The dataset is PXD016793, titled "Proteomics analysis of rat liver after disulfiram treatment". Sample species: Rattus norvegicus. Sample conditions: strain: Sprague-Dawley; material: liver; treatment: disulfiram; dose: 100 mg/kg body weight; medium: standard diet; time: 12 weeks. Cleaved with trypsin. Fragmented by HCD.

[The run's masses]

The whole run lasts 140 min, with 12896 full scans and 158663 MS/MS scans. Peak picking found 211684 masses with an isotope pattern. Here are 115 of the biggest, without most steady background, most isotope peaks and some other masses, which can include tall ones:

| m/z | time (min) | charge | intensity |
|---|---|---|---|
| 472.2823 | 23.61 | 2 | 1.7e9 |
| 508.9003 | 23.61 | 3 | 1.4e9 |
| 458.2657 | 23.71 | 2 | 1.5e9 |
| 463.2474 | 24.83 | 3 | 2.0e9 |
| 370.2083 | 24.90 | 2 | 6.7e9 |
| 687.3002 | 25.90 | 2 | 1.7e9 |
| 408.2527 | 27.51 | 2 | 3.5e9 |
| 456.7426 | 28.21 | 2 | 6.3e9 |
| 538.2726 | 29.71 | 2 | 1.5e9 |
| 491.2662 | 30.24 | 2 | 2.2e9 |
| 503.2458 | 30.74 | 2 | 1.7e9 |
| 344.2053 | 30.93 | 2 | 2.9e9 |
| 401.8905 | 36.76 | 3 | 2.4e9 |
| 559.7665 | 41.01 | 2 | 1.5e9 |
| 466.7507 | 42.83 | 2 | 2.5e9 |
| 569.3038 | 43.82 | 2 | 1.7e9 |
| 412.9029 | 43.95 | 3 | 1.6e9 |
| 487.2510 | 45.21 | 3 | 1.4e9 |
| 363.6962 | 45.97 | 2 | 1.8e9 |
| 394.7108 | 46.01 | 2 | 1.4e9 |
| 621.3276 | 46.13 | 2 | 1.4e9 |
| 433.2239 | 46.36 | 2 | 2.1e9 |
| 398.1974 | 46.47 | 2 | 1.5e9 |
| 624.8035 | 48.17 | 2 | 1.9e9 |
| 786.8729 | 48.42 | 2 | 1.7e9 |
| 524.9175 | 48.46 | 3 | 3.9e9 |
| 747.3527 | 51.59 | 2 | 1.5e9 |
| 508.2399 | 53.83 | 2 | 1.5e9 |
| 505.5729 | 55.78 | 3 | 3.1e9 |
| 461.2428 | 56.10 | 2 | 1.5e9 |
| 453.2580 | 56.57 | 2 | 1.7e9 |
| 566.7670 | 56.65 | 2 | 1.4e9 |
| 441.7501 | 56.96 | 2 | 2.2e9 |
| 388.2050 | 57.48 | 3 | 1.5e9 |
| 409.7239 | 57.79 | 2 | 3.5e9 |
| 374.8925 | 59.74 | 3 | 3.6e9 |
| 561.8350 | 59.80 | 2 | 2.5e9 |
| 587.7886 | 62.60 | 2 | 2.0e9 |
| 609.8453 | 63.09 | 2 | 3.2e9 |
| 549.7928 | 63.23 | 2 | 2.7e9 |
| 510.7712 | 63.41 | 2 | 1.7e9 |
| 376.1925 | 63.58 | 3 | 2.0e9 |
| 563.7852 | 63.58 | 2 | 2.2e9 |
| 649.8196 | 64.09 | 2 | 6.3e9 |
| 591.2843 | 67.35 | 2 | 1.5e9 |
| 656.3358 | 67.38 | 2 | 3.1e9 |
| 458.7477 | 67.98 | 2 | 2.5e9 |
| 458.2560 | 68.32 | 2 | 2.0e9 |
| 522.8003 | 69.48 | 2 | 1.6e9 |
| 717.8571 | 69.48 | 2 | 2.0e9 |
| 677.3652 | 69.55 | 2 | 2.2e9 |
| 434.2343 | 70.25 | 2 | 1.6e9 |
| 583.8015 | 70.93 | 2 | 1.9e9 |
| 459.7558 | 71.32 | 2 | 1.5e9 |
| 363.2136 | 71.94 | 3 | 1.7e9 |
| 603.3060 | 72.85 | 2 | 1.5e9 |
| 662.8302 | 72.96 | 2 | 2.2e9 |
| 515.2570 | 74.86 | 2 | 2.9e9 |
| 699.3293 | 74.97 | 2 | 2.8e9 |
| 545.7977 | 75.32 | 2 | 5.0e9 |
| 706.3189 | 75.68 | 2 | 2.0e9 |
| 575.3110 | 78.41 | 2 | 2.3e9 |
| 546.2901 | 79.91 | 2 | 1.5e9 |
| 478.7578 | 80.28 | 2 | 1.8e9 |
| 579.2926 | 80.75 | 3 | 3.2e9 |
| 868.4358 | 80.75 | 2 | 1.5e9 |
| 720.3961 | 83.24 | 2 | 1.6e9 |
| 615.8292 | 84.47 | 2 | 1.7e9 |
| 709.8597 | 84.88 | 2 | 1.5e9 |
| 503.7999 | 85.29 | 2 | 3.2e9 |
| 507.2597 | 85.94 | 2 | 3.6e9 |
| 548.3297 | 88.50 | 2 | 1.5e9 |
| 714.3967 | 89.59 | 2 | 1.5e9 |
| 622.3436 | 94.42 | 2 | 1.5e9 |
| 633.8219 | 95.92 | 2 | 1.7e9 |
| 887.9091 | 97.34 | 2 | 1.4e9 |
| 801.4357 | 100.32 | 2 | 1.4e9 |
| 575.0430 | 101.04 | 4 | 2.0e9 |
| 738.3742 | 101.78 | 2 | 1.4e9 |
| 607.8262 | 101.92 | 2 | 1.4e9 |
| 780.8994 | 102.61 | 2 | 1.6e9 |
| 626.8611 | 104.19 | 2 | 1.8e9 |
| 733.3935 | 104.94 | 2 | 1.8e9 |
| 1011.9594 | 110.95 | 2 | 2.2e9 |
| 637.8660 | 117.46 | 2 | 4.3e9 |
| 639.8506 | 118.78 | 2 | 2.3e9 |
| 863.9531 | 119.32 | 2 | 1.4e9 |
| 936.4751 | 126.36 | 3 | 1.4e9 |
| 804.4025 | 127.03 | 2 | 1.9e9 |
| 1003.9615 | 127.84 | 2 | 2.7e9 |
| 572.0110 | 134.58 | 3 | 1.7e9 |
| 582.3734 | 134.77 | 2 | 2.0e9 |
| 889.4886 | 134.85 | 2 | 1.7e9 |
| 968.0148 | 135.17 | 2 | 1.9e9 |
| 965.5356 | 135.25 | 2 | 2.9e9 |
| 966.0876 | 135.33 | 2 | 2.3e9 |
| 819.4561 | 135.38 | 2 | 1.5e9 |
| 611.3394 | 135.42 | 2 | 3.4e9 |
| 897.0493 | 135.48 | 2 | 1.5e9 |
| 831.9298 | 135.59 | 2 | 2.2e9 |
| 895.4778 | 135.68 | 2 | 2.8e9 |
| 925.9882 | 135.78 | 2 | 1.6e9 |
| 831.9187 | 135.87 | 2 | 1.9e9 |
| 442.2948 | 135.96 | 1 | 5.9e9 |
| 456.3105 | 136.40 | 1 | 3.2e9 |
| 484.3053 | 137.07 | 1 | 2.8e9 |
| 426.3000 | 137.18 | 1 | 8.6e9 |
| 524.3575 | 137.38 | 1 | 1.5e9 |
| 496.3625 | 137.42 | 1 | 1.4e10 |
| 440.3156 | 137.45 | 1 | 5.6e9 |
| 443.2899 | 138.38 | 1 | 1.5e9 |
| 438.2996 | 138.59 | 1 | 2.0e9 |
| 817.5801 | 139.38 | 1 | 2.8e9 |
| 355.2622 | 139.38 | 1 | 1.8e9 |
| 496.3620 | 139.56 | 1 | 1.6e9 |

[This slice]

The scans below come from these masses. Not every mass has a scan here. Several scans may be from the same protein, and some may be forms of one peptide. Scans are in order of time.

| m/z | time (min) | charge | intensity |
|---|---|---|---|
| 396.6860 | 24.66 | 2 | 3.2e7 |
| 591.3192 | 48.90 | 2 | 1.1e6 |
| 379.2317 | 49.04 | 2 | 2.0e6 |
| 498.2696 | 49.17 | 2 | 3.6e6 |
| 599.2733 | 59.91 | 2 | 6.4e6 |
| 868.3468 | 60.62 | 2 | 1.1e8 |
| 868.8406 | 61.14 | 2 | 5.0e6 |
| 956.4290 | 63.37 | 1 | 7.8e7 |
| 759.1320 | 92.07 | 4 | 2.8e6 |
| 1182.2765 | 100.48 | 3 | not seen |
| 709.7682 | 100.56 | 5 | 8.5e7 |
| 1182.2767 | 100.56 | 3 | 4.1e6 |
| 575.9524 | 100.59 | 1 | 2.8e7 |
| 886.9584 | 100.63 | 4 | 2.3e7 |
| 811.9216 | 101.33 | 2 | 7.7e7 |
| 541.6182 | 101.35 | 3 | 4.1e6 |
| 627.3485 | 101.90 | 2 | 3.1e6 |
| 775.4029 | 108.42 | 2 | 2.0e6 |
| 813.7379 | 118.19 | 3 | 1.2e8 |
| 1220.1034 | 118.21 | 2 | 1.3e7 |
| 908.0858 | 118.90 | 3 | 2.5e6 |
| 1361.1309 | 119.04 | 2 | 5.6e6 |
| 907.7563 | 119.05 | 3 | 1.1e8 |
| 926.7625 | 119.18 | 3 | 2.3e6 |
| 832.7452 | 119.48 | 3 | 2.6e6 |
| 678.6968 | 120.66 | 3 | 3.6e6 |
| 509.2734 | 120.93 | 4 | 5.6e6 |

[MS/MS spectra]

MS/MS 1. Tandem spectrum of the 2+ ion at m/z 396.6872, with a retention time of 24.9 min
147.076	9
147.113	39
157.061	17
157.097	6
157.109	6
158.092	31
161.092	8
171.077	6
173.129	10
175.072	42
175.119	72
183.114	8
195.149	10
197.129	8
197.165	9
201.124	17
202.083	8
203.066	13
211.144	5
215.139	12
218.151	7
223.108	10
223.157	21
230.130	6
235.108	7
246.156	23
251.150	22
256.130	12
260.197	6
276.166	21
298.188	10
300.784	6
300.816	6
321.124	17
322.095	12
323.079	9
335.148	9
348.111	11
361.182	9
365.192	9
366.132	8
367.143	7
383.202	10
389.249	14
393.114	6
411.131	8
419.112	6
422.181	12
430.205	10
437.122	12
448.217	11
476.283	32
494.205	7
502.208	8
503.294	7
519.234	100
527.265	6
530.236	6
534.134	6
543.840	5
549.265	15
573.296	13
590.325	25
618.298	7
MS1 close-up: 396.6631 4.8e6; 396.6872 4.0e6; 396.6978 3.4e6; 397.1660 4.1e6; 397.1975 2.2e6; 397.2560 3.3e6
Proposed sequence: SSVPSC[Carbamidomethyl]R (confident, 98%)
Source protein: medium-chain acyl-CoA ligase (Acsm1, B5DFA3)
Annotation:
ion	m/z
a2	147.08
b2-H2O	157.06
y1-H2O	157.11
y1-NH3	158.09
b2	175.07
y1	175.12
b3-H2O	256.13
y2	335.15
y3	422.18
y4-NH3	502.21
y4	519.23
y5	618.30

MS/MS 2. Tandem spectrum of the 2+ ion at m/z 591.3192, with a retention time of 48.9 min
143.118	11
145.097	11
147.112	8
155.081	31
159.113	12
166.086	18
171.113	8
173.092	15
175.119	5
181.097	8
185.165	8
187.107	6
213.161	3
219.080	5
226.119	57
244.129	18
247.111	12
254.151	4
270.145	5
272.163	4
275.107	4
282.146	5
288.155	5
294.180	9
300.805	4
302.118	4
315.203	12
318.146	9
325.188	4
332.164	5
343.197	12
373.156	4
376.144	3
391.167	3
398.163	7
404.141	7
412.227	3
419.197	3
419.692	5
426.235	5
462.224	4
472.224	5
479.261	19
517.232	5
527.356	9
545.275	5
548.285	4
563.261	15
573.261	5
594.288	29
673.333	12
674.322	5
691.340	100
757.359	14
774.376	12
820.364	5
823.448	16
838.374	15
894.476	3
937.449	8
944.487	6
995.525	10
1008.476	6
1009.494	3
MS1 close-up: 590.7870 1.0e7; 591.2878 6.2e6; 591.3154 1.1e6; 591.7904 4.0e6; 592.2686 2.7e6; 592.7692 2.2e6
Proposed sequence: SVTAPYKYPR (probable, 90%)
Source protein: medium-chain acyl-CoA ligase (Acsm1, B5DFA3)
Annotation:
ion	m/z
a2	159.11
y1	175.12
b2	187.11
b3-H2O	270.15
b3	288.16
y6++	412.23
y6	823.45
y7	894.48
y8	995.53
Likely interfering peptide: ATAVM[Oxidation]PDGQFK/2 at m/z 590.79, with y1 147.11, b2 173.09, b3 244.13, y2 294.18, b4 343.20, y4 479.26, y5 594.29, y6 691.34, y7 838.37, y8 937.45, y9 1008.48

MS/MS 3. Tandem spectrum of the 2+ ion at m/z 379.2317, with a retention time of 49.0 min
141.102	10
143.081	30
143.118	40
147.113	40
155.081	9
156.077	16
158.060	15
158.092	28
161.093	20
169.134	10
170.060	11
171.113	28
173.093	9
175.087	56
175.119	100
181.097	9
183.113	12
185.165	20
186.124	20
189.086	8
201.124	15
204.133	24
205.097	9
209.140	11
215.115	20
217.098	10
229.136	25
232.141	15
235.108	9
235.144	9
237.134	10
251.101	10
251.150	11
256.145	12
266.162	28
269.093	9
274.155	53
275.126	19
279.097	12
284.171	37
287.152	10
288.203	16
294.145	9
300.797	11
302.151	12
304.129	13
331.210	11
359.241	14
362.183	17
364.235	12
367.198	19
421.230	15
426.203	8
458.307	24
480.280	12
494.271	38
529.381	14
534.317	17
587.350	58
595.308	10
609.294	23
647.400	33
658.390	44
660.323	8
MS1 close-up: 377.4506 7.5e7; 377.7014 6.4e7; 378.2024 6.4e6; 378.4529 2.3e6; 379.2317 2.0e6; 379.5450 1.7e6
Proposed sequence: VAEVALR (possible, 50%); else VAEVAIR (possible, 50%)
Mass alone cannot separate the I and L versions.
Source protein: C2 calcium-dependent domain containing 2 (C2cd2, A6IQH6)
Annotation (best match):
ion	m/z
a2	143.12
y1-NH3	158.09
b2	171.11
y1	175.12
y2	288.20
y3	359.24
y4	458.31
y5	587.35
y6	658.39

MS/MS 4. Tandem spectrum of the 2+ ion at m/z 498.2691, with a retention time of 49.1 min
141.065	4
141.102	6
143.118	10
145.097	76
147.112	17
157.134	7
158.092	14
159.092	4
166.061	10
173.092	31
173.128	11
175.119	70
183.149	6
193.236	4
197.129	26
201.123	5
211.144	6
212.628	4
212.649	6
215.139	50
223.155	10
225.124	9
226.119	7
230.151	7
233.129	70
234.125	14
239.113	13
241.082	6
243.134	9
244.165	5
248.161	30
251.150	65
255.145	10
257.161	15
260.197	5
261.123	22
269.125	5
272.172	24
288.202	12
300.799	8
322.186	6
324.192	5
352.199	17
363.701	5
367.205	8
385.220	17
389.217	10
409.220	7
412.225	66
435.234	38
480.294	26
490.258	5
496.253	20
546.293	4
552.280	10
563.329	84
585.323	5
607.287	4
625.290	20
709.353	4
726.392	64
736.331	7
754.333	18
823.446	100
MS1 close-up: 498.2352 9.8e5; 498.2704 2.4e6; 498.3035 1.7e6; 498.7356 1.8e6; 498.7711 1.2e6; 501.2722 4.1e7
Relative to scan 2, this peptide measures about 186.10 Da lighter. Shared peaks include that scan's y1, y6 and y6++.
Proposed sequence: TAPYKYPR (confident, 99%)
Source protein: medium-chain acyl-CoA ligase (Acsm1, B5DFA3) (or a close relative)
Annotation:
ion	m/z
a2	145.10
y1-NH3	158.09
b2	173.09
y1	175.12
int PY-CO	233.13
y2-NH3	255.15
int PY	261.12
y2	272.17
y5++	363.70
int PYK	389.22
y6++	412.23
y3	435.23
int PYKY	552.28
y4	563.33
y5	726.39
y6	823.45

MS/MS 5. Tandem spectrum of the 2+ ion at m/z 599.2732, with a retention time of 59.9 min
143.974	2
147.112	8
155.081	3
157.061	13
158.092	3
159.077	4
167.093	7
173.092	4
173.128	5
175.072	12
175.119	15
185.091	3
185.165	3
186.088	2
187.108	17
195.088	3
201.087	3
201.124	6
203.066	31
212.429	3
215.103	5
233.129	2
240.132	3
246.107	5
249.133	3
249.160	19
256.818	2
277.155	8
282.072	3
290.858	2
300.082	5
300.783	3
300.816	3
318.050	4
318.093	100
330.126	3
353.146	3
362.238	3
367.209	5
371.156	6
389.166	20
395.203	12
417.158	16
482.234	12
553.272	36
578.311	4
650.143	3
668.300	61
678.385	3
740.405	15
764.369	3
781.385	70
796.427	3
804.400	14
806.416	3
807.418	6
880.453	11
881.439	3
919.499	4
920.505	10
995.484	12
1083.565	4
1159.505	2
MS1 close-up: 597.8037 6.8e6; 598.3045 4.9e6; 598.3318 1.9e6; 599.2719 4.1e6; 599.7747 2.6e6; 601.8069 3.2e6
Proposed sequence: SDDVIN[Deamidated]ASGYR (confident, 99%)
Source protein: medium-chain acyl-CoA ligase (Acsm1, B5DFA3)
Annotation:
ion	m/z
y1-NH3	158.09
int AS	159.08
a2	175.07
y1	175.12
int DV-CO	187.11
b2	203.07
int DV	215.10
b3-H2O	300.08
b3	318.09
a4	389.17
y3	395.20
b4	417.16
y4	482.23
y5	553.27
y6	668.30
y7-NH3	764.37
y7	781.39
y8	880.45
y9	995.48

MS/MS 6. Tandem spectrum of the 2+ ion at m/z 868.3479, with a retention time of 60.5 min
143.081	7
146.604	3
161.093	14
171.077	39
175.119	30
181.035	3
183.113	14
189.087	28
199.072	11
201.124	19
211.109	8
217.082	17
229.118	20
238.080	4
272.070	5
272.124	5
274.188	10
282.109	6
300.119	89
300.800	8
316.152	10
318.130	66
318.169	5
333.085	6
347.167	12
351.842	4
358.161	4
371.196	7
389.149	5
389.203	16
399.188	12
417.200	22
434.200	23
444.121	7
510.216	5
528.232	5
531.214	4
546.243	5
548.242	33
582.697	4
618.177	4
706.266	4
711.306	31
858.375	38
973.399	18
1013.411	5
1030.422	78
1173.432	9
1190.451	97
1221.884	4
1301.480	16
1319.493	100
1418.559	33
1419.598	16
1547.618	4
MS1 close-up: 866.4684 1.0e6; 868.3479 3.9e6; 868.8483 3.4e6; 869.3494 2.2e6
Proposed sequence: TSEVEC[Carbamidomethyl]GDFYNSGDR (confident, 99%)
Source protein: medium-chain acyl-CoA ligase (Acsm1, B5DFA3)
Annotation:
ion	m/z
a2	161.09
b2-H2O	171.08
y1	175.12
b2	189.09
int SE-H2O	199.07
int EV-CO	201.12
int EV-H2O	211.11
int SE	217.08
int EV	229.12
b3-H2O	300.12
int SEV	316.15
b3	318.13
int C[Carbamidomethyl]GD	333.09
y3	347.17
int EVE	358.16
int VEC[Carbamidomethyl]	389.15
a4	389.20
b4-H2O	399.19
b4	417.20
y4	434.20
b5-H2O	528.23
y5-NH3	531.21
b5	546.24
y5	548.24
b6	706.27
y6	711.31
y7	858.38
y8	973.40
y9	1030.42
y10-NH3	1173.43
y10	1190.45
y11-H2O	1301.48
y11	1319.49
y12	1418.56
y13	1547.62

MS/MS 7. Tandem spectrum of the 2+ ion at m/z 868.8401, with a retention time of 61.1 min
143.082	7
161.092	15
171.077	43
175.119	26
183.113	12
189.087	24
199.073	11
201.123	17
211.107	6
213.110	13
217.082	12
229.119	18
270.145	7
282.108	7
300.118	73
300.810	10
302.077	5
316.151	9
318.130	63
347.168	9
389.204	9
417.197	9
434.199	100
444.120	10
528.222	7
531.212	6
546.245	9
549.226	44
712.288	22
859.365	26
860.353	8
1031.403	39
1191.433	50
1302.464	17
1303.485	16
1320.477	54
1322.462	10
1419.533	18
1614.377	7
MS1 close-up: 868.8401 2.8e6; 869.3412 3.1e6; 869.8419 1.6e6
Compared with scan 6, the neutral mass is about 0.98 Da heavier. The peaks in common include scan 6's b2, b3, b4, b5, y1, y3 and y4. Moved by the same mass: scan 6's y5 to 549.23, y6 to 712.29, y7 to 859.37, y9 to 1031.40, y10 to 1191.43.
Proposed sequence: TSEVEC[Carbamidomethyl]GDFYN[Deamidated]SGDR (confident, 99%)
Source protein: medium-chain acyl-CoA ligase (Acsm1, B5DFA3)
Annotation:
ion	m/z
a2	161.09
b2-H2O	171.08
y1	175.12
b2	189.09
int SE-H2O	199.07
int EV-CO	201.12
int EV-H2O	211.11
int SE	217.08
int EV	229.12
b3-H2O	300.12
int SEV	316.15
b3	318.13
y3	347.17
a4	389.20
b4	417.20
y4	434.20
b5-H2O	528.22
y5-H2O	531.21
b5	546.25
y5	549.23
y6	712.29
y7	859.37
y9	1031.40
y10	1191.43
y11-H2O	1302.46
b11	1303.49
y11	1320.48
y12	1419.53

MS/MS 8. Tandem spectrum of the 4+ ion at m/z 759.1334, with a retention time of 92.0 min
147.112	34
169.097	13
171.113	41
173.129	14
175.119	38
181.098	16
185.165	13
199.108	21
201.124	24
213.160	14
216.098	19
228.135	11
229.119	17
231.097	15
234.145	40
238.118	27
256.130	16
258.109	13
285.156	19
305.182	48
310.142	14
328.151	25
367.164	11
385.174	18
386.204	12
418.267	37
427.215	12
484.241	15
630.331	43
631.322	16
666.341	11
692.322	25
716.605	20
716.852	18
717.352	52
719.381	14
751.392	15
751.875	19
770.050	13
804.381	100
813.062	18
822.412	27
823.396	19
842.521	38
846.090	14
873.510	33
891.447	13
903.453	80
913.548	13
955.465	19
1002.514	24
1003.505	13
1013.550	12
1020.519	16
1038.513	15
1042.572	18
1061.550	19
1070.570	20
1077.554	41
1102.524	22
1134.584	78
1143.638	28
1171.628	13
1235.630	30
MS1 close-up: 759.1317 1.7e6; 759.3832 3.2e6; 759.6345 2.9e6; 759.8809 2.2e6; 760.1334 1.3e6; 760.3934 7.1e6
Proposed sequence: IGPTEVENALVEHPAVSESAVVSSPDKDR at M+1 (possible, 55%); else IGPTEVEN[Deamidated]ALVEHPAVSESAVVSSPDKDR (unlikely, 30%)
A deamidated peptide is hard to tell from a heavier isotope of the unmodified one.
Source protein: medium-chain acyl-CoA ligase (Acsm1, B5DFA3)
Annotation (best match):
ion	m/z
b2	171.11
y1	175.12
int GPT-H2O	238.12
int GPT	256.13
int PTE-H2O	310.14
int PTE	328.15
int GPTE	385.17
int PTEV	427.22
int PAVSE	484.24
y6	717.35
y7	804.38
y16++	822.41
y8	903.45
y18++	955.47
y9	1002.51
y20++	1061.55
b12-NH3	1235.63

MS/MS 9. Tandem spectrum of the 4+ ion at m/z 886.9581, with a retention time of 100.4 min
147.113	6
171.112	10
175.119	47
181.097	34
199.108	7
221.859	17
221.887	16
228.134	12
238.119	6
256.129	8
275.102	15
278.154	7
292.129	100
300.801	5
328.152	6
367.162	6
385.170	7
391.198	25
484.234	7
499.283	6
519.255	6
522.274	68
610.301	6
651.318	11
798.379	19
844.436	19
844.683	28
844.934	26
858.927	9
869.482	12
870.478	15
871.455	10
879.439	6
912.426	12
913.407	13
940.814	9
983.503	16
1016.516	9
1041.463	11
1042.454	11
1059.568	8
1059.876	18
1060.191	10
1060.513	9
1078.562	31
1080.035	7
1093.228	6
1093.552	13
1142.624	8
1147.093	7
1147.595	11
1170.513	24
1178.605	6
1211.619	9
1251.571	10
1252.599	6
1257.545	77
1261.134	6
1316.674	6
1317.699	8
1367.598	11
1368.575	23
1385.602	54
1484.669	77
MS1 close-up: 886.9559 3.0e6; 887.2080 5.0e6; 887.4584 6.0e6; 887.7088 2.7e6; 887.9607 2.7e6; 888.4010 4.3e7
Proposed sequence: IGPTEVENALVEHPAVSESAVVSSPDKDRGEVVK (probable, 90%)
Source protein: medium-chain acyl-CoA ligase (Acsm1, B5DFA3)
Annotation:
ion	m/z
y1	147.11
b2	171.11
y32++++	844.44
y32++++ isotope	844.68
y32++++ 2nd isotope	844.93
y28+++	983.50
y29+++	1016.52
y21++	1078.56
y31+++	1093.23
y10	1142.62
y22++	1147.09
y22++ isotope	1147.60
y23++	1211.62
y24++	1261.13
y12	1316.67
y25++	1317.70

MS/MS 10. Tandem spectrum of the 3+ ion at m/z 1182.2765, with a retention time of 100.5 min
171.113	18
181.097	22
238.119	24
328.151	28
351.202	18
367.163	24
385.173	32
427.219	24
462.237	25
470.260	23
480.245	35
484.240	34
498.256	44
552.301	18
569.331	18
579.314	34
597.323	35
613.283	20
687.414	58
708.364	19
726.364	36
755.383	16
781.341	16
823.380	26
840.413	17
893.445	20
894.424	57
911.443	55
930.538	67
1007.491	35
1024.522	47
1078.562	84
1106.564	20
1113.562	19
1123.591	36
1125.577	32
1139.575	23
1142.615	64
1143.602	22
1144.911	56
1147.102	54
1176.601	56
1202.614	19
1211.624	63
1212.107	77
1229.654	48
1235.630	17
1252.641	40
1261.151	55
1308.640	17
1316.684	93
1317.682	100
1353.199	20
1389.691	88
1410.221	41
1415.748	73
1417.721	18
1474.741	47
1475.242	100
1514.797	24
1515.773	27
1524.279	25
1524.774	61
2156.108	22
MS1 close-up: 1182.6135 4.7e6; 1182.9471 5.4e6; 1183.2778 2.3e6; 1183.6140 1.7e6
Same neutral mass as scan 9, at another charge and at about the same time. Recurring here: that scan's b2, y10, y12, y21++, y22++, y23++, y24++ and y25++.
Proposed sequence: IGPTEVENALVEHPAVSESAVVSSPDKDRGEVVK (confident, 99%)
Source protein: medium-chain acyl-CoA ligase (Acsm1, B5DFA3)
Annotation:
ion	m/z
b2	171.11
int PTE	328.15
b4-H2O	351.20
int GPTE	385.17
int PTEV	427.22
a5	470.26
b5-H2O	480.25
int PAVSE	484.24
b5	498.26
a6	569.33
b6-H2O	579.31
b6	597.32
y6	687.41
y13++	708.36
b7	726.36
b8-NH3	823.38
b8	840.41
b9-H2O	893.45
b9-NH3	894.42
b9	911.44
y8	930.54
b10-NH3	1007.49
b10	1024.52
y21++	1078.56
b11-NH3	1106.56
b11	1123.59
y10-NH3	1125.58
y10	1142.62
y22++	1147.10
prec-NH3+++	1176.60
y23-H2O++	1202.61
y23++	1211.62
y11	1229.65
b12-NH3	1235.63
b12	1252.64
y24++	1261.15
y12	1316.68
y25++	1317.68
y26++	1353.20
b13	1389.69
y27++	1410.22
y13	1415.75
y28++	1474.74
y28++ isotope	1475.24
y14	1514.80
y29-NH3++	1515.77
y29++	1524.28
y29++ isotope	1524.77
y21	2156.11

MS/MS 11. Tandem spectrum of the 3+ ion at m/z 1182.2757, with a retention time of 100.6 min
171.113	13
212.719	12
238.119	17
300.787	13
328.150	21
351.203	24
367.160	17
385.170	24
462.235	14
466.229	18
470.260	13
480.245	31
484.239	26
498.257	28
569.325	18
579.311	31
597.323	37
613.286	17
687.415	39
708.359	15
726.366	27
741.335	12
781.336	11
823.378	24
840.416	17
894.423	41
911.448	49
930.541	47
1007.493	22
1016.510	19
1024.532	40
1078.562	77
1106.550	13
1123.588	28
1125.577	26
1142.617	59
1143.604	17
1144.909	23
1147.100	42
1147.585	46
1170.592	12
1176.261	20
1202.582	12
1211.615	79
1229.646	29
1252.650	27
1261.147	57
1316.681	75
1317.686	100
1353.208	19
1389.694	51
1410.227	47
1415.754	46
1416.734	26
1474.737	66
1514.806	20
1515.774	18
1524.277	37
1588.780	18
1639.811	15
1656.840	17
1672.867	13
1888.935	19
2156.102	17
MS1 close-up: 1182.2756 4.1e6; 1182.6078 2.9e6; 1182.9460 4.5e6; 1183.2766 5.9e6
Same neutral mass as scan 9, in a different charge state and at about the same time. Shared peaks include that scan's b2, y10, y12, y21++, y22++, y23++, y24++ and y25++.
Proposed sequence: IGPTEVENALVEHPAVSESAVVSSPDKDRGEVVK (confident, 99%)
Source protein: medium-chain acyl-CoA ligase (Acsm1, B5DFA3)
Annotation:
ion	m/z
b2	171.11
int PTE	328.15
b4-H2O	351.20
int GPTE	385.17
a5	470.26
b5-H2O	480.25
int PAVSE	484.24
b5	498.26
a6	569.33
b6-H2O	579.31
b6	597.32
y6	687.42
b7-H2O	708.36
b7	726.37
b8-NH3	823.38
b8	840.42
b9-NH3	894.42
b9	911.45
y8	930.54
b10-NH3	1007.49
b10	1024.53
y21++	1078.56
b22-NH3++	1106.55
b11	1123.59
y10-NH3	1125.58
y10	1142.62
y22++	1147.10
prec-H2O+++	1176.26
y23++	1211.62
y11	1229.65
b12	1252.65
y24++	1261.15
y12	1316.68
y25++	1317.69
y26++	1353.21
b13	1389.69
y27++	1410.23
y13	1415.75
y28++	1474.74
y14	1514.81
y29-NH3++	1515.77
y29++	1524.28
y30++	1588.78
b16-NH3	1639.81
b16	1656.84
y16	1672.87
y18	1888.94
y21	2156.10

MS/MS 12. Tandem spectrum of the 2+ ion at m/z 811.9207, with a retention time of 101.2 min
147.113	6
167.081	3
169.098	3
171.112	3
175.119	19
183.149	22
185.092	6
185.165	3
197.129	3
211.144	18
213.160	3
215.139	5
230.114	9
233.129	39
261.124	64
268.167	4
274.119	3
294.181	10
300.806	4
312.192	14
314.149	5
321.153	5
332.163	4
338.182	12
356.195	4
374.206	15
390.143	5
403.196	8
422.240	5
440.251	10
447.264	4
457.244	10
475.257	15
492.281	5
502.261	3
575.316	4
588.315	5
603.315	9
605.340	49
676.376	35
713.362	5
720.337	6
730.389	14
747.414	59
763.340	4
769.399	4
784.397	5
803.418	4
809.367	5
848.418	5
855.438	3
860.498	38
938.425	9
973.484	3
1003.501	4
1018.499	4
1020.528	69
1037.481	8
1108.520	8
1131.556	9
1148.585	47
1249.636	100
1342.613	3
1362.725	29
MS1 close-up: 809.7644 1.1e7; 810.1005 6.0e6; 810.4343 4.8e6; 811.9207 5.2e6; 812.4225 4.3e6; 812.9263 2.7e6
Proposed sequence: YPITQC[Carbamidomethyl]LAAPAVYR (confident, 99%)
Source protein: medium-chain acyl-CoA ligase (Acsm1, B5DFA3)
Annotation:
ion	m/z
int AP	169.10
int AV	171.11
y1	175.12
int PI-CO	183.15
int IT-H2O	197.13
int PI	211.14
int IT	215.14
int TQ	230.11
a2	233.13
b2	261.12
int PAV	268.17
int C[Carbamidomethyl]L	274.12
int PIT-H2O	294.18
int PIT	312.19
y2-NH3	321.15
y2	338.18
b3-H2O	356.20
b3	374.21
int TQC[Carbamidomethyl]	390.14
y8-NH3++	422.24
int PITQ	440.25
b4-H2O	457.24
b4	475.26
a5	575.32
y5-NH3	588.32
b5	603.32
y5	605.34
y6	676.38
int PITQC[Carbamidomethyl]L	713.36
y13++	730.39
y7	747.41
b6	763.34
y8	860.50
y9-NH3	1003.50
b9	1018.50
y9	1020.53
y10-NH3	1131.56
y10	1148.59
y11	1249.64
y12	1362.73

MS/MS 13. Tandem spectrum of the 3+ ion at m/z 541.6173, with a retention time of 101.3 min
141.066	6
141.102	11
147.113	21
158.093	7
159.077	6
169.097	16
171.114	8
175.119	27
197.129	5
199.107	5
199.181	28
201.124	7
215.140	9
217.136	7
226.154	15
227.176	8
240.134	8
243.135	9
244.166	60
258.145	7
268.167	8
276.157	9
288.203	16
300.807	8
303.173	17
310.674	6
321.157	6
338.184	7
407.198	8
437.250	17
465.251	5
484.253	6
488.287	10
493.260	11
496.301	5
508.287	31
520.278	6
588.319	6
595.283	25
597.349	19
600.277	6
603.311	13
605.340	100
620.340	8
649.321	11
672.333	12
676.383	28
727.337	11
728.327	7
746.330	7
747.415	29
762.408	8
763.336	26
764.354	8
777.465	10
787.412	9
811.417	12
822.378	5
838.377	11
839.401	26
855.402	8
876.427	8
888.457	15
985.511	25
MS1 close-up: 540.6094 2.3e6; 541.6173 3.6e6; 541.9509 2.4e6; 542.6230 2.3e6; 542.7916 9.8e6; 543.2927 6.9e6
Same neutral mass as scan 12, at another charge and at about the same time. The peaks in common include scan 12's b5, b6, y1, y2, y5, y6 and y7.
Proposed sequence: YPITQC[Carbamidomethyl]LAAPAVYR (confident, 99%)
Source protein: medium-chain acyl-CoA ligase (Acsm1, B5DFA3)
Annotation:
ion	m/z
y1-NH3	158.09
y1	175.12
int AAP	240.13
int PAV	268.17
y5++	303.17
y2-NH3	321.16
y2	338.18
y3	437.25
y4	508.29
y5-NH3	588.32
int PITQC[Carbamidomethyl]	600.28
b5	603.31
y5	605.34
y6	676.38
y7	747.42
b6	763.34
b7	876.43

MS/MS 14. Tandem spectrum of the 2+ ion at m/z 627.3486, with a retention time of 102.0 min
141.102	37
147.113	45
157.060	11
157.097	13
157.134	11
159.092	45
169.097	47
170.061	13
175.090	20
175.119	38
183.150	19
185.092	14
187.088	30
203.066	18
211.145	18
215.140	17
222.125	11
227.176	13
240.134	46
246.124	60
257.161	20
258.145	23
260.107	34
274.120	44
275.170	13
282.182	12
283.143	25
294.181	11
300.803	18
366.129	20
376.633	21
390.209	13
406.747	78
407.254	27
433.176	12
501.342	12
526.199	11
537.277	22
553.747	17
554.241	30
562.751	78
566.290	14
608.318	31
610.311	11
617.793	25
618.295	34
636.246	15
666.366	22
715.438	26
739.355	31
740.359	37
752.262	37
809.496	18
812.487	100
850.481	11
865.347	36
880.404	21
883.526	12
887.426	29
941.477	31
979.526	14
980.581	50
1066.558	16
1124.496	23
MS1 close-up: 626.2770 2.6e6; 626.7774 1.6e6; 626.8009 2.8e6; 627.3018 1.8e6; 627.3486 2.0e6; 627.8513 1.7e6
Proposed sequence: SWPAPPLVSATK (likely, 80%)
Source protein: C2 calcium-dependent domain containing 2 (C2cd2, A6IQH6), if the peptide is right
Annotation:
ion	m/z
y1	147.11
imm W	159.09
int VSA-H2O	240.13
a2	246.12
int VSA	258.15
b2	274.12
y8++	406.75
b6-H2O	618.30
y7	715.44
y8	812.49
y9	883.53
y10	980.58
Likely interfering peptide: SDYFMAFSAGR/2 at m/z 626.28, with y1 175.12, b2 203.07, b3 366.13, y4 390.21, y5 537.28, y6 608.32, y7 739.36

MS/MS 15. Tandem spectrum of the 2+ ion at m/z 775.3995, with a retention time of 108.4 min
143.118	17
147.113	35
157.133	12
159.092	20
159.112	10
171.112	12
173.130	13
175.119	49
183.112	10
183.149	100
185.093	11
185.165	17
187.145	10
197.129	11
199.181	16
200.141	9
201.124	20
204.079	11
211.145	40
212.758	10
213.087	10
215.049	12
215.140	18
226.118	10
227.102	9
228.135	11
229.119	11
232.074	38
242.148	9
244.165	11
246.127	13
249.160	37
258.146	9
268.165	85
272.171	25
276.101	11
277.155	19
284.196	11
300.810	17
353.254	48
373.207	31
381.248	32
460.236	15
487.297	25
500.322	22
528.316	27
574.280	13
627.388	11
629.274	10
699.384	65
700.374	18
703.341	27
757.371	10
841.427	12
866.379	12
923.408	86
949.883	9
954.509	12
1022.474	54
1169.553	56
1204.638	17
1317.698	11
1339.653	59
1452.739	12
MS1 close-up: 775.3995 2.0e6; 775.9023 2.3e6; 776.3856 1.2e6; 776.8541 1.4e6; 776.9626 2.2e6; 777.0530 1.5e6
Proposed sequence: PLGLFVGYENSPEK (confident, 99%)
Source protein: medium-chain acyl-CoA ligase (Acsm1, B5DFA3)
Annotation:
ion	m/z
int LG-CO	143.12
y1	147.11
int LG	171.11
a2	183.15
int SP	185.09
b2	211.15
int PE	227.10
y2-H2O	258.15
b3	268.17
int LGL	284.20
a4	353.25
y3	373.21
b4	381.25
y4	460.24
a5	500.32
b5	528.32
y5	574.28
b6	627.39
y7	866.38
y8	923.41
y9	1022.47
y10	1169.55
y12	1339.65
y13	1452.74

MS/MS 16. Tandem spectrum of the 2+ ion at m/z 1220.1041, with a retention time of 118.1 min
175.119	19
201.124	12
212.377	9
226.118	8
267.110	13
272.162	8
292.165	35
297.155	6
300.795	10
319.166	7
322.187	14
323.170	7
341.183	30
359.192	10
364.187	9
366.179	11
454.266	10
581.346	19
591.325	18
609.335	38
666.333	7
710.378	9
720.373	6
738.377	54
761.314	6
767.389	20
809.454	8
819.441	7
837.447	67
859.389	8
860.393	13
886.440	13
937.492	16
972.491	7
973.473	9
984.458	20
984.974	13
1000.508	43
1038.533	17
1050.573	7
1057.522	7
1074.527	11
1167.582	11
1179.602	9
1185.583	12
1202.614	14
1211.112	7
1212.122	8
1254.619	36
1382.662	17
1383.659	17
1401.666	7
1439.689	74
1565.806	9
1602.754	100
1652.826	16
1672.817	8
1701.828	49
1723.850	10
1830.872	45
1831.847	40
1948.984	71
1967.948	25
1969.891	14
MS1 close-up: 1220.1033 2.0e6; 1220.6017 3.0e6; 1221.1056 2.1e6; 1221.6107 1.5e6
Proposed sequence: TGLSIHEVYGQSETGITC[Carbamidomethyl]AIFR (confident, 99%)
Source protein: medium-chain acyl-CoA ligase (Acsm1, B5DFA3)
Annotation:
ion	m/z
y1	175.12
int LS	201.12
int HE	267.11
b3	272.16
y2	322.19
b4-H2O	341.18
b4	359.19
int HEV	366.18
b5-H2O	454.27
b6-H2O	591.33
b6	609.34
y5	666.33
a7	710.38
b7-H2O	720.37
b7	738.38
y6	767.39
a8	809.45
b8-H2O	819.44
b8	837.45
y8	937.49
y17++	984.46
b9	1000.51
y9	1038.53
b10	1057.52
y10	1167.58
b11	1185.58
prec-H2O++	1211.11
y11	1254.62
y12	1382.66
b13-H2O	1383.66
b13	1401.67
y13	1439.69
y14	1602.75
b16	1672.82
y15	1701.83
y16	1830.87
y17	1967.95

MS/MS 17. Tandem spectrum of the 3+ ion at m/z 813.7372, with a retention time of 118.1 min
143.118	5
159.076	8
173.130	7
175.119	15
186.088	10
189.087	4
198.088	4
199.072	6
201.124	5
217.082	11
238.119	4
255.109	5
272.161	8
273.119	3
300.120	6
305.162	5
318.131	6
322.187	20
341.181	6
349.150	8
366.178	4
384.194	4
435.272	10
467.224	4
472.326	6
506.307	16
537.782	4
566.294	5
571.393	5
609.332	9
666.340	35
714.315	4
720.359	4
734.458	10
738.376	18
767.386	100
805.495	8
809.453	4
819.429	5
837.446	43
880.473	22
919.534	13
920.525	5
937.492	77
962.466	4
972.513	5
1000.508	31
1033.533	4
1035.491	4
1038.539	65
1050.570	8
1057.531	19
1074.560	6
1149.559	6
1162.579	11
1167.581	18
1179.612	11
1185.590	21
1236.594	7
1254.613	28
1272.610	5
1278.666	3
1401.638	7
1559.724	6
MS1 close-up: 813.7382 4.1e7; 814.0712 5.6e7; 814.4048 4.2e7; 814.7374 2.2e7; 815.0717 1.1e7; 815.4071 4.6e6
The same neutral mass as scan 16, at another charge and at about the same time. Shared peaks include that scan's y1, y2, y5, y6, y8, y9, y10 and y11.
Proposed sequence: TGLSIHEVYGQSETGITC[Carbamidomethyl]AIFR (confident, 99%)
Source protein: medium-chain acyl-CoA ligase (Acsm1, B5DFA3)
Annotation:
ion	m/z
b2	159.08
y1	175.12
int GQ	186.09
int SE-CO	189.09
int SE-H2O	199.07
int SE	217.08
int GQS-H2O	255.11
b3	272.16
int GQS	273.12
int SET-H2O	300.12
y2-NH3	305.16
int SET	318.13
y2	322.19
b4-H2O	341.18
int YGQ	349.15
int HEV	366.18
y6++	384.19
y3	435.27
int SIHE	467.22
y4	506.31
b6	609.33
y5	666.34
b7	738.38
y6	767.39
a8	809.45
b8-H2O	819.43
b8	837.45
y7	880.47
y8	937.49
a9	972.51
b9	1000.51
y9	1038.54
b10	1057.53
y10-H2O	1149.56
y10	1167.58
b11	1185.59
y11-H2O	1236.59
y11	1254.61
b12	1272.61
b15	1559.72
Likely interfering peptide: SLYKPQASSAEVEMNAYVILAR/3 at m/z 814.09, with b2 201.12, y4 472.33, y5 571.39, y6 734.46, y7 805.50, y8 919.53, b10 1033.53, y9 1050.57, b11 1162.58, y10 1179.61

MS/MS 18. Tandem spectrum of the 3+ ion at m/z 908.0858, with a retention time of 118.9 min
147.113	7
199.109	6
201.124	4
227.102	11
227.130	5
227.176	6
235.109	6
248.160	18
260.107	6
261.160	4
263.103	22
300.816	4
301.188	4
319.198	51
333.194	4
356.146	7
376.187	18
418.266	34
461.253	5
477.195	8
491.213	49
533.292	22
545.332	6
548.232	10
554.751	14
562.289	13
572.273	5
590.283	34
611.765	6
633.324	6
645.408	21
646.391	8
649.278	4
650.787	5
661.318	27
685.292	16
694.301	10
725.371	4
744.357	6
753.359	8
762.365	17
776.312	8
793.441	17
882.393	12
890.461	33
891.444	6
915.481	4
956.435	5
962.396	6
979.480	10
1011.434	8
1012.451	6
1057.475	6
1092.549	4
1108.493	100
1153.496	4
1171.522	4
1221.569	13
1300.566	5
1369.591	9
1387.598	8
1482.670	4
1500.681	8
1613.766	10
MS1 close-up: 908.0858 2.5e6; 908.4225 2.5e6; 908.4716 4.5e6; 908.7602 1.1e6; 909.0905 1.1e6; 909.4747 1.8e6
Proposed sequence: FPTLEHC[Carbamidomethyl]ATGGESLLPEEYEQWK at M+1 (confident, 99%)
Source protein: medium-chain acyl-CoA ligase (Acsm1, B5DFA3)
Annotation:
ion	m/z
y1	147.11
y2	333.19
int PEE	356.15
y3	461.25
y8++	554.75
b12++	650.79
b13-H2O++	685.29
b13++	694.30
b6	725.37
y5	753.36
int PEEYEQ	776.31
y6	882.39
b8	956.44
y7	1011.43
b9	1057.48
y8	1108.49
b11-H2O	1153.50
b11	1171.52
y9	1221.57
b12	1300.57
b13-H2O	1369.59
b13	1387.60
b14-H2O	1482.67
b14	1500.68
b15	1613.77

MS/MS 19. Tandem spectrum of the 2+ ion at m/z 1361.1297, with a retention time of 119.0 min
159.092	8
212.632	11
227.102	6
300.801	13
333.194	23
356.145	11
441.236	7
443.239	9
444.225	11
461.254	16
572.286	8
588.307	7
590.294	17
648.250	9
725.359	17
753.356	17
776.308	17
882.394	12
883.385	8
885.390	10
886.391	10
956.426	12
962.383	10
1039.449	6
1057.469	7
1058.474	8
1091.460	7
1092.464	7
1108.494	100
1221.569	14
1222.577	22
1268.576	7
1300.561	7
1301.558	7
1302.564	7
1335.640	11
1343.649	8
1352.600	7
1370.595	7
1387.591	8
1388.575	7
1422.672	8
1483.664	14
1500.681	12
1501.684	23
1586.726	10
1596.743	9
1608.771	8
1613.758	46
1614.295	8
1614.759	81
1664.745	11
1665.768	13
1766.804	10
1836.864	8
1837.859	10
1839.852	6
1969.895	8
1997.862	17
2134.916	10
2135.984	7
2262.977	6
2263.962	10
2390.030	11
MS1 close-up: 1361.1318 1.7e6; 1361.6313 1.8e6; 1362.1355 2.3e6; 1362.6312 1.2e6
Proposed sequence: FPTLEHC[Carbamidomethyl]ATGGESLLPEEYEQWK (confident, 99%)
Source protein: medium-chain acyl-CoA ligase (Acsm1, B5DFA3)
Annotation:
ion	m/z
imm W	159.09
int PE	227.10
y2	333.19
int PEE	356.15
int PTLE	441.24
y3-H2O	443.24
y3-NH3	444.23
y3	461.25
y4-H2O	572.29
b5	588.31
y4	590.29
int PEEYE	648.25
b6	725.36
y5	753.36
int PEEYEQ	776.31
y6	882.39
b7	885.39
b7 isotope	886.39
b8	956.43
b9	1057.47
y18-H2O++	1058.47
y8-NH3	1091.46
y8-NH3 isotope	1092.46
y8	1108.49
y9	1221.57
b12	1300.56
b12 isotope	1301.56
b12 2nd isotope	1302.56
prec-NH3++	1352.60
b13	1387.59
b14	1500.68
b15	1613.76
b15 isotope	1614.76
y16	1836.86
y16 isotope	1837.86
b17	1839.85
y19	2262.98
y19 isotope	2263.96

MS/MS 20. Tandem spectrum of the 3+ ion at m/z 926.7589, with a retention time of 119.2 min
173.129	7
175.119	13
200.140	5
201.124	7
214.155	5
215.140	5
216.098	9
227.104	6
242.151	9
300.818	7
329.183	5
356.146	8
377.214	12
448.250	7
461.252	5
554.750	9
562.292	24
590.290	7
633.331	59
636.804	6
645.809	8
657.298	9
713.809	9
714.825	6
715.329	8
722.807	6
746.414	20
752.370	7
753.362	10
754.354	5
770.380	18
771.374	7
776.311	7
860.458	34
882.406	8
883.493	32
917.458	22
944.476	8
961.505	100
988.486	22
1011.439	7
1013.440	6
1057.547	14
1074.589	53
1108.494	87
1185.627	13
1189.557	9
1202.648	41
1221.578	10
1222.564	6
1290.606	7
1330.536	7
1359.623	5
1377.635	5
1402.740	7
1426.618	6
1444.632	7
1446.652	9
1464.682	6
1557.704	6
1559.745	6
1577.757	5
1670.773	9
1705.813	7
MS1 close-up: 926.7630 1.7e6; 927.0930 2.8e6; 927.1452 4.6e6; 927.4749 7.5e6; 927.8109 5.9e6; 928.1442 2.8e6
Proposed sequence: FPTLEH[Carbamidomethyl]C[Carbamidomethyl]ATGGESLLPEEYEQWK (unlikely, 25%); else [Carbamidomethyl]-FPTLEHC[Carbamidomethyl]ATGGESLLPEEYEQWK (unlikely, 10%)
The fragments leave the site open.
Source protein: medium-chain acyl-CoA ligase (Acsm1, B5DFA3), if the peptide is right
Annotation (best match):
ion	m/z
int TGG	216.10
int PEE	356.15
y3	461.25
y8++	554.75
y4	590.29
b13-H2O++	713.81
b13++	722.81
y5	753.36
int PEEYEQ	776.31
y6	882.41
y7	1011.44
b8	1013.44
y8	1108.49
y9	1221.58
b13-H2O	1426.62
b13	1444.63
b14	1557.70
b15	1670.77

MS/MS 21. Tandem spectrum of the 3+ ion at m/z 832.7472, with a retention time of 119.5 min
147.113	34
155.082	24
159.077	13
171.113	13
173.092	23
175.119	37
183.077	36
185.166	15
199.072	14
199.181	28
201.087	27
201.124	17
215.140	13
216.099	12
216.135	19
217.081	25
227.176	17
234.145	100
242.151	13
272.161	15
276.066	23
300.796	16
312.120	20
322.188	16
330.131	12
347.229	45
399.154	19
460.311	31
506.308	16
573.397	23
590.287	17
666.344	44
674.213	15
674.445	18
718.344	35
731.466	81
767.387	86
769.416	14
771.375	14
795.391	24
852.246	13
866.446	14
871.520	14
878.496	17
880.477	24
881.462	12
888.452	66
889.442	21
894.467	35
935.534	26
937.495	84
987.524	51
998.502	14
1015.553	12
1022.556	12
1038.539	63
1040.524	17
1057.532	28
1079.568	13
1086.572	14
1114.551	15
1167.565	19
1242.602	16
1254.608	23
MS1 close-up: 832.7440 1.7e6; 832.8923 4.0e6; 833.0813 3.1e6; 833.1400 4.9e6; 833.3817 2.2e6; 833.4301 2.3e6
Compared with scan 16, the neutral mass is about 57.03 Da heavier. Recurring here: that scan's y1, y2, y5, y6, y8, y9, y10 and y11. Shifted by that mass: that scan's b7 to 795.39, b8 to 894.47, b9 to 1057.53, b10 to 1114.55, b11 to 1242.60.
Proposed sequence: TGLSIH[Carbamidomethyl]EVYGQSETGITC[Carbamidomethyl]AIFR (likely, 65%); else TGLSIHE[Carbamidomethyl]VYGQSETGITC[Carbamidomethyl]AIFR (unlikely, 5%)
The fragments leave the site open.
Source protein: medium-chain acyl-CoA ligase (Acsm1, B5DFA3), if the peptide is right
Annotation (best match):
ion	m/z
b2	159.08
y1	175.12
b3	272.16
y2	322.19
y4	506.31
y5	666.34
y6	767.39
b14-H2O++	771.38
b7	795.39
y7	880.48
b8	894.47
y8	937.50
y9	1038.54
b9	1057.53
b10	1114.55
y10	1167.57
b11	1242.60
y11	1254.61

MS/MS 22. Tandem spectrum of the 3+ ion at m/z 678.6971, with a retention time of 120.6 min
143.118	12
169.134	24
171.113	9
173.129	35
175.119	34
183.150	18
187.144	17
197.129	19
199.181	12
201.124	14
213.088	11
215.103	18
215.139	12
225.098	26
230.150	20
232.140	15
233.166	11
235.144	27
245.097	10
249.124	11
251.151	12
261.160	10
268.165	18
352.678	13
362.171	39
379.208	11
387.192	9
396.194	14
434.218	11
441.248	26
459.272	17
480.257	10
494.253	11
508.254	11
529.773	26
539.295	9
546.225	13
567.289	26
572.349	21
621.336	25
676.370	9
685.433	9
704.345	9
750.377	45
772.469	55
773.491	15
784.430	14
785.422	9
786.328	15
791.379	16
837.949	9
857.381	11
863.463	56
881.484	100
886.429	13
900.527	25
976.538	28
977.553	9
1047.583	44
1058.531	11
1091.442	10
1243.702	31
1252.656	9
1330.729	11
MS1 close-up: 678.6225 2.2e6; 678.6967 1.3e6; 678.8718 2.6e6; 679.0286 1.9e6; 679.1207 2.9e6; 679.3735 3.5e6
Proposed sequence: HSTQIHSPVAIIELEFGR (confident, 99%)
Source protein: COMM domain-containing protein 1 (Commd1, A0ABK0LU39)
Annotation:
ion	m/z
y1	175.12
b2	225.10
y2	232.14
int PVA	268.17
b6++	352.68
y3	379.21
b7-H2O++	387.19
b7++	396.19
int TQIH	480.26
b9++	494.25
y4	508.25
b10++	529.77
a5	539.30
b5	567.29
y5	621.34
b6	704.35
y6	750.38
b7	791.38
y7	863.46
y8	976.54
y9	1047.58
b10	1058.53
y11	1243.70
y12	1330.73
Likely interfering peptide: ITKFESAFLSHVVSQHQSLLGNIR/4 at m/z 678.62, with b2 215.14, y5 572.35, y6 685.43, y7 772.47, y8 900.53

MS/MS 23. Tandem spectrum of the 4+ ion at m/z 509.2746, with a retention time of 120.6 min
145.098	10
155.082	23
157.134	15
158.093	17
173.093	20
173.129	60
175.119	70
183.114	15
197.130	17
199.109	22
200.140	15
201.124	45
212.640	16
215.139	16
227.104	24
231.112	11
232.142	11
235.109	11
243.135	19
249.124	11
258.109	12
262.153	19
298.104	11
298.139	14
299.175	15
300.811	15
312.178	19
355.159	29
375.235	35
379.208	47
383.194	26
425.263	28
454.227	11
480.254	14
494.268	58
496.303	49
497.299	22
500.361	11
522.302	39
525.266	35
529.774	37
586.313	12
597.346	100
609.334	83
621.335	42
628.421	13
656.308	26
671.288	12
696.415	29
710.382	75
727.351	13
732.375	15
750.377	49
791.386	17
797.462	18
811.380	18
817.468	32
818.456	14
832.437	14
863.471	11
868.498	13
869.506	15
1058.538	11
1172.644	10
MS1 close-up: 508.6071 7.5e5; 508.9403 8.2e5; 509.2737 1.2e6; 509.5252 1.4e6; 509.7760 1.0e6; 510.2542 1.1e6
Same neutral mass as scan 22, in a different charge state and at about the same time. Shared peaks include scan 22's b10, b10++, y1, y2, y3, y5, y6 and y7.
Proposed sequence: HSTQIHSPVAIIELEFGR (probable, 90%)
Source protein: COMM domain-containing protein 1 (Commd1, A0ABK0LU39)
Annotation:
ion	m/z
y1-NH3	158.09
y1	175.12
y2	232.14
y3	379.21
int TQIH	480.25
b10++	529.77
b11++	586.31
y5	621.34
y6-H2O	732.38
y6	750.38
b7	791.39
y7	863.47
b10	1058.54

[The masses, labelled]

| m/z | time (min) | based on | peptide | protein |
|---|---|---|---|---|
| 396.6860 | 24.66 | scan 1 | SSVPSC[Carbamidomethyl]R | Acsm1 |
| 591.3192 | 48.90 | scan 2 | SVTAPYKYPR | Acsm1 |
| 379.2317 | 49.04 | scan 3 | VAEVALR (I or L uncertain) | C2cd2 |
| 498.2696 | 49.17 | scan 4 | TAPYKYPR | Acsm1 (or a close relative) |
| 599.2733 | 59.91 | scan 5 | SDDVIN[Deamidated]ASGYR | Acsm1 |
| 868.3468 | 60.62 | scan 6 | TSEVEC[Carbamidomethyl]GDFYNSGDR | Acsm1 |
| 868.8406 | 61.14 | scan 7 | TSEVEC[Carbamidomethyl]GDFYN[Deamidated]SGDR | Acsm1 |
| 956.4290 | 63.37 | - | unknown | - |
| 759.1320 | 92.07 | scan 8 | IGPTEVENALVEHPAVSESAVVSSPDKDR at M+1 (uncertain) | Acsm1 |
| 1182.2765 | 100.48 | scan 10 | IGPTEVENALVEHPAVSESAVVSSPDKDRGEVVK | Acsm1 |
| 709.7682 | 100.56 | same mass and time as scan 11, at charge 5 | IGPTEVENALVEHPAVSESAVVSSPDKDRGEVVK | Acsm1 |
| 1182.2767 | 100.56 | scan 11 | IGPTEVENALVEHPAVSESAVVSSPDKDRGEVVK | Acsm1 |
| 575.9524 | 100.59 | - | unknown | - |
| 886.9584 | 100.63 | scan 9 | IGPTEVENALVEHPAVSESAVVSSPDKDRGEVVK | Acsm1 |
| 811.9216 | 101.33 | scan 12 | YPITQC[Carbamidomethyl]LAAPAVYR | Acsm1 |
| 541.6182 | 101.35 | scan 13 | YPITQC[Carbamidomethyl]LAAPAVYR | Acsm1 |
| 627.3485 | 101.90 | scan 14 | SWPAPPLVSATK (uncertain) | C2cd2, if the peptide is right |
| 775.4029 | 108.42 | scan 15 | PLGLFVGYENSPEK | Acsm1 |
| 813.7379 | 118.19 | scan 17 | TGLSIHEVYGQSETGITC[Carbamidomethyl]AIFR | Acsm1 |
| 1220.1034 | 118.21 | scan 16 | TGLSIHEVYGQSETGITC[Carbamidomethyl]AIFR | Acsm1 |
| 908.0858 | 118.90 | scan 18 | FPTLEHC[Carbamidomethyl]ATGGESLLPEEYEQWK at M+1 | Acsm1 |
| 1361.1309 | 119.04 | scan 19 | FPTLEHC[Carbamidomethyl]ATGGESLLPEEYEQWK | Acsm1 |
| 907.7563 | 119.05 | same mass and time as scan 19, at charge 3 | FPTLEHC[Carbamidomethyl]ATGGESLLPEEYEQWK | Acsm1 |
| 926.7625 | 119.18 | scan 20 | FPTLEH[Carbamidomethyl]C[Carbamidomethyl]ATGGESLLPEEYEQWK (only a guess) | Acsm1, if the peptide is right |
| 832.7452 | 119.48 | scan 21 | TGLSIH[Carbamidomethyl]EVYGQSETGITC[Carbamidomethyl]AIFR (uncertain) | Acsm1, if the peptide is right |
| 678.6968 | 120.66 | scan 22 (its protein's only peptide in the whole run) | HSTQIHSPVAIIELEFGR | Commd1 (rests on one peptide) |
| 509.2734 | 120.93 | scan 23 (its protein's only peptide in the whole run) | HSTQIHSPVAIIELEFGR | Commd1 (rests on one peptide) |

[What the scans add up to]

- Scans 1, 2, 4, 5, 6, 7, 8, 9, 10, 11, 12, 13, 15, 16, 17, 18 and 19: 11 peptides of medium-chain acyl-CoA ligase (Acsm1, B5DFA3). These scans cover residues 246-252, 309-322, 334-356, 359-380, 425-453, 468-512 and 539-548 of its 577 residues. 1 of the peptides could also come from a close relative. Scans 20 and 21 may belong here too.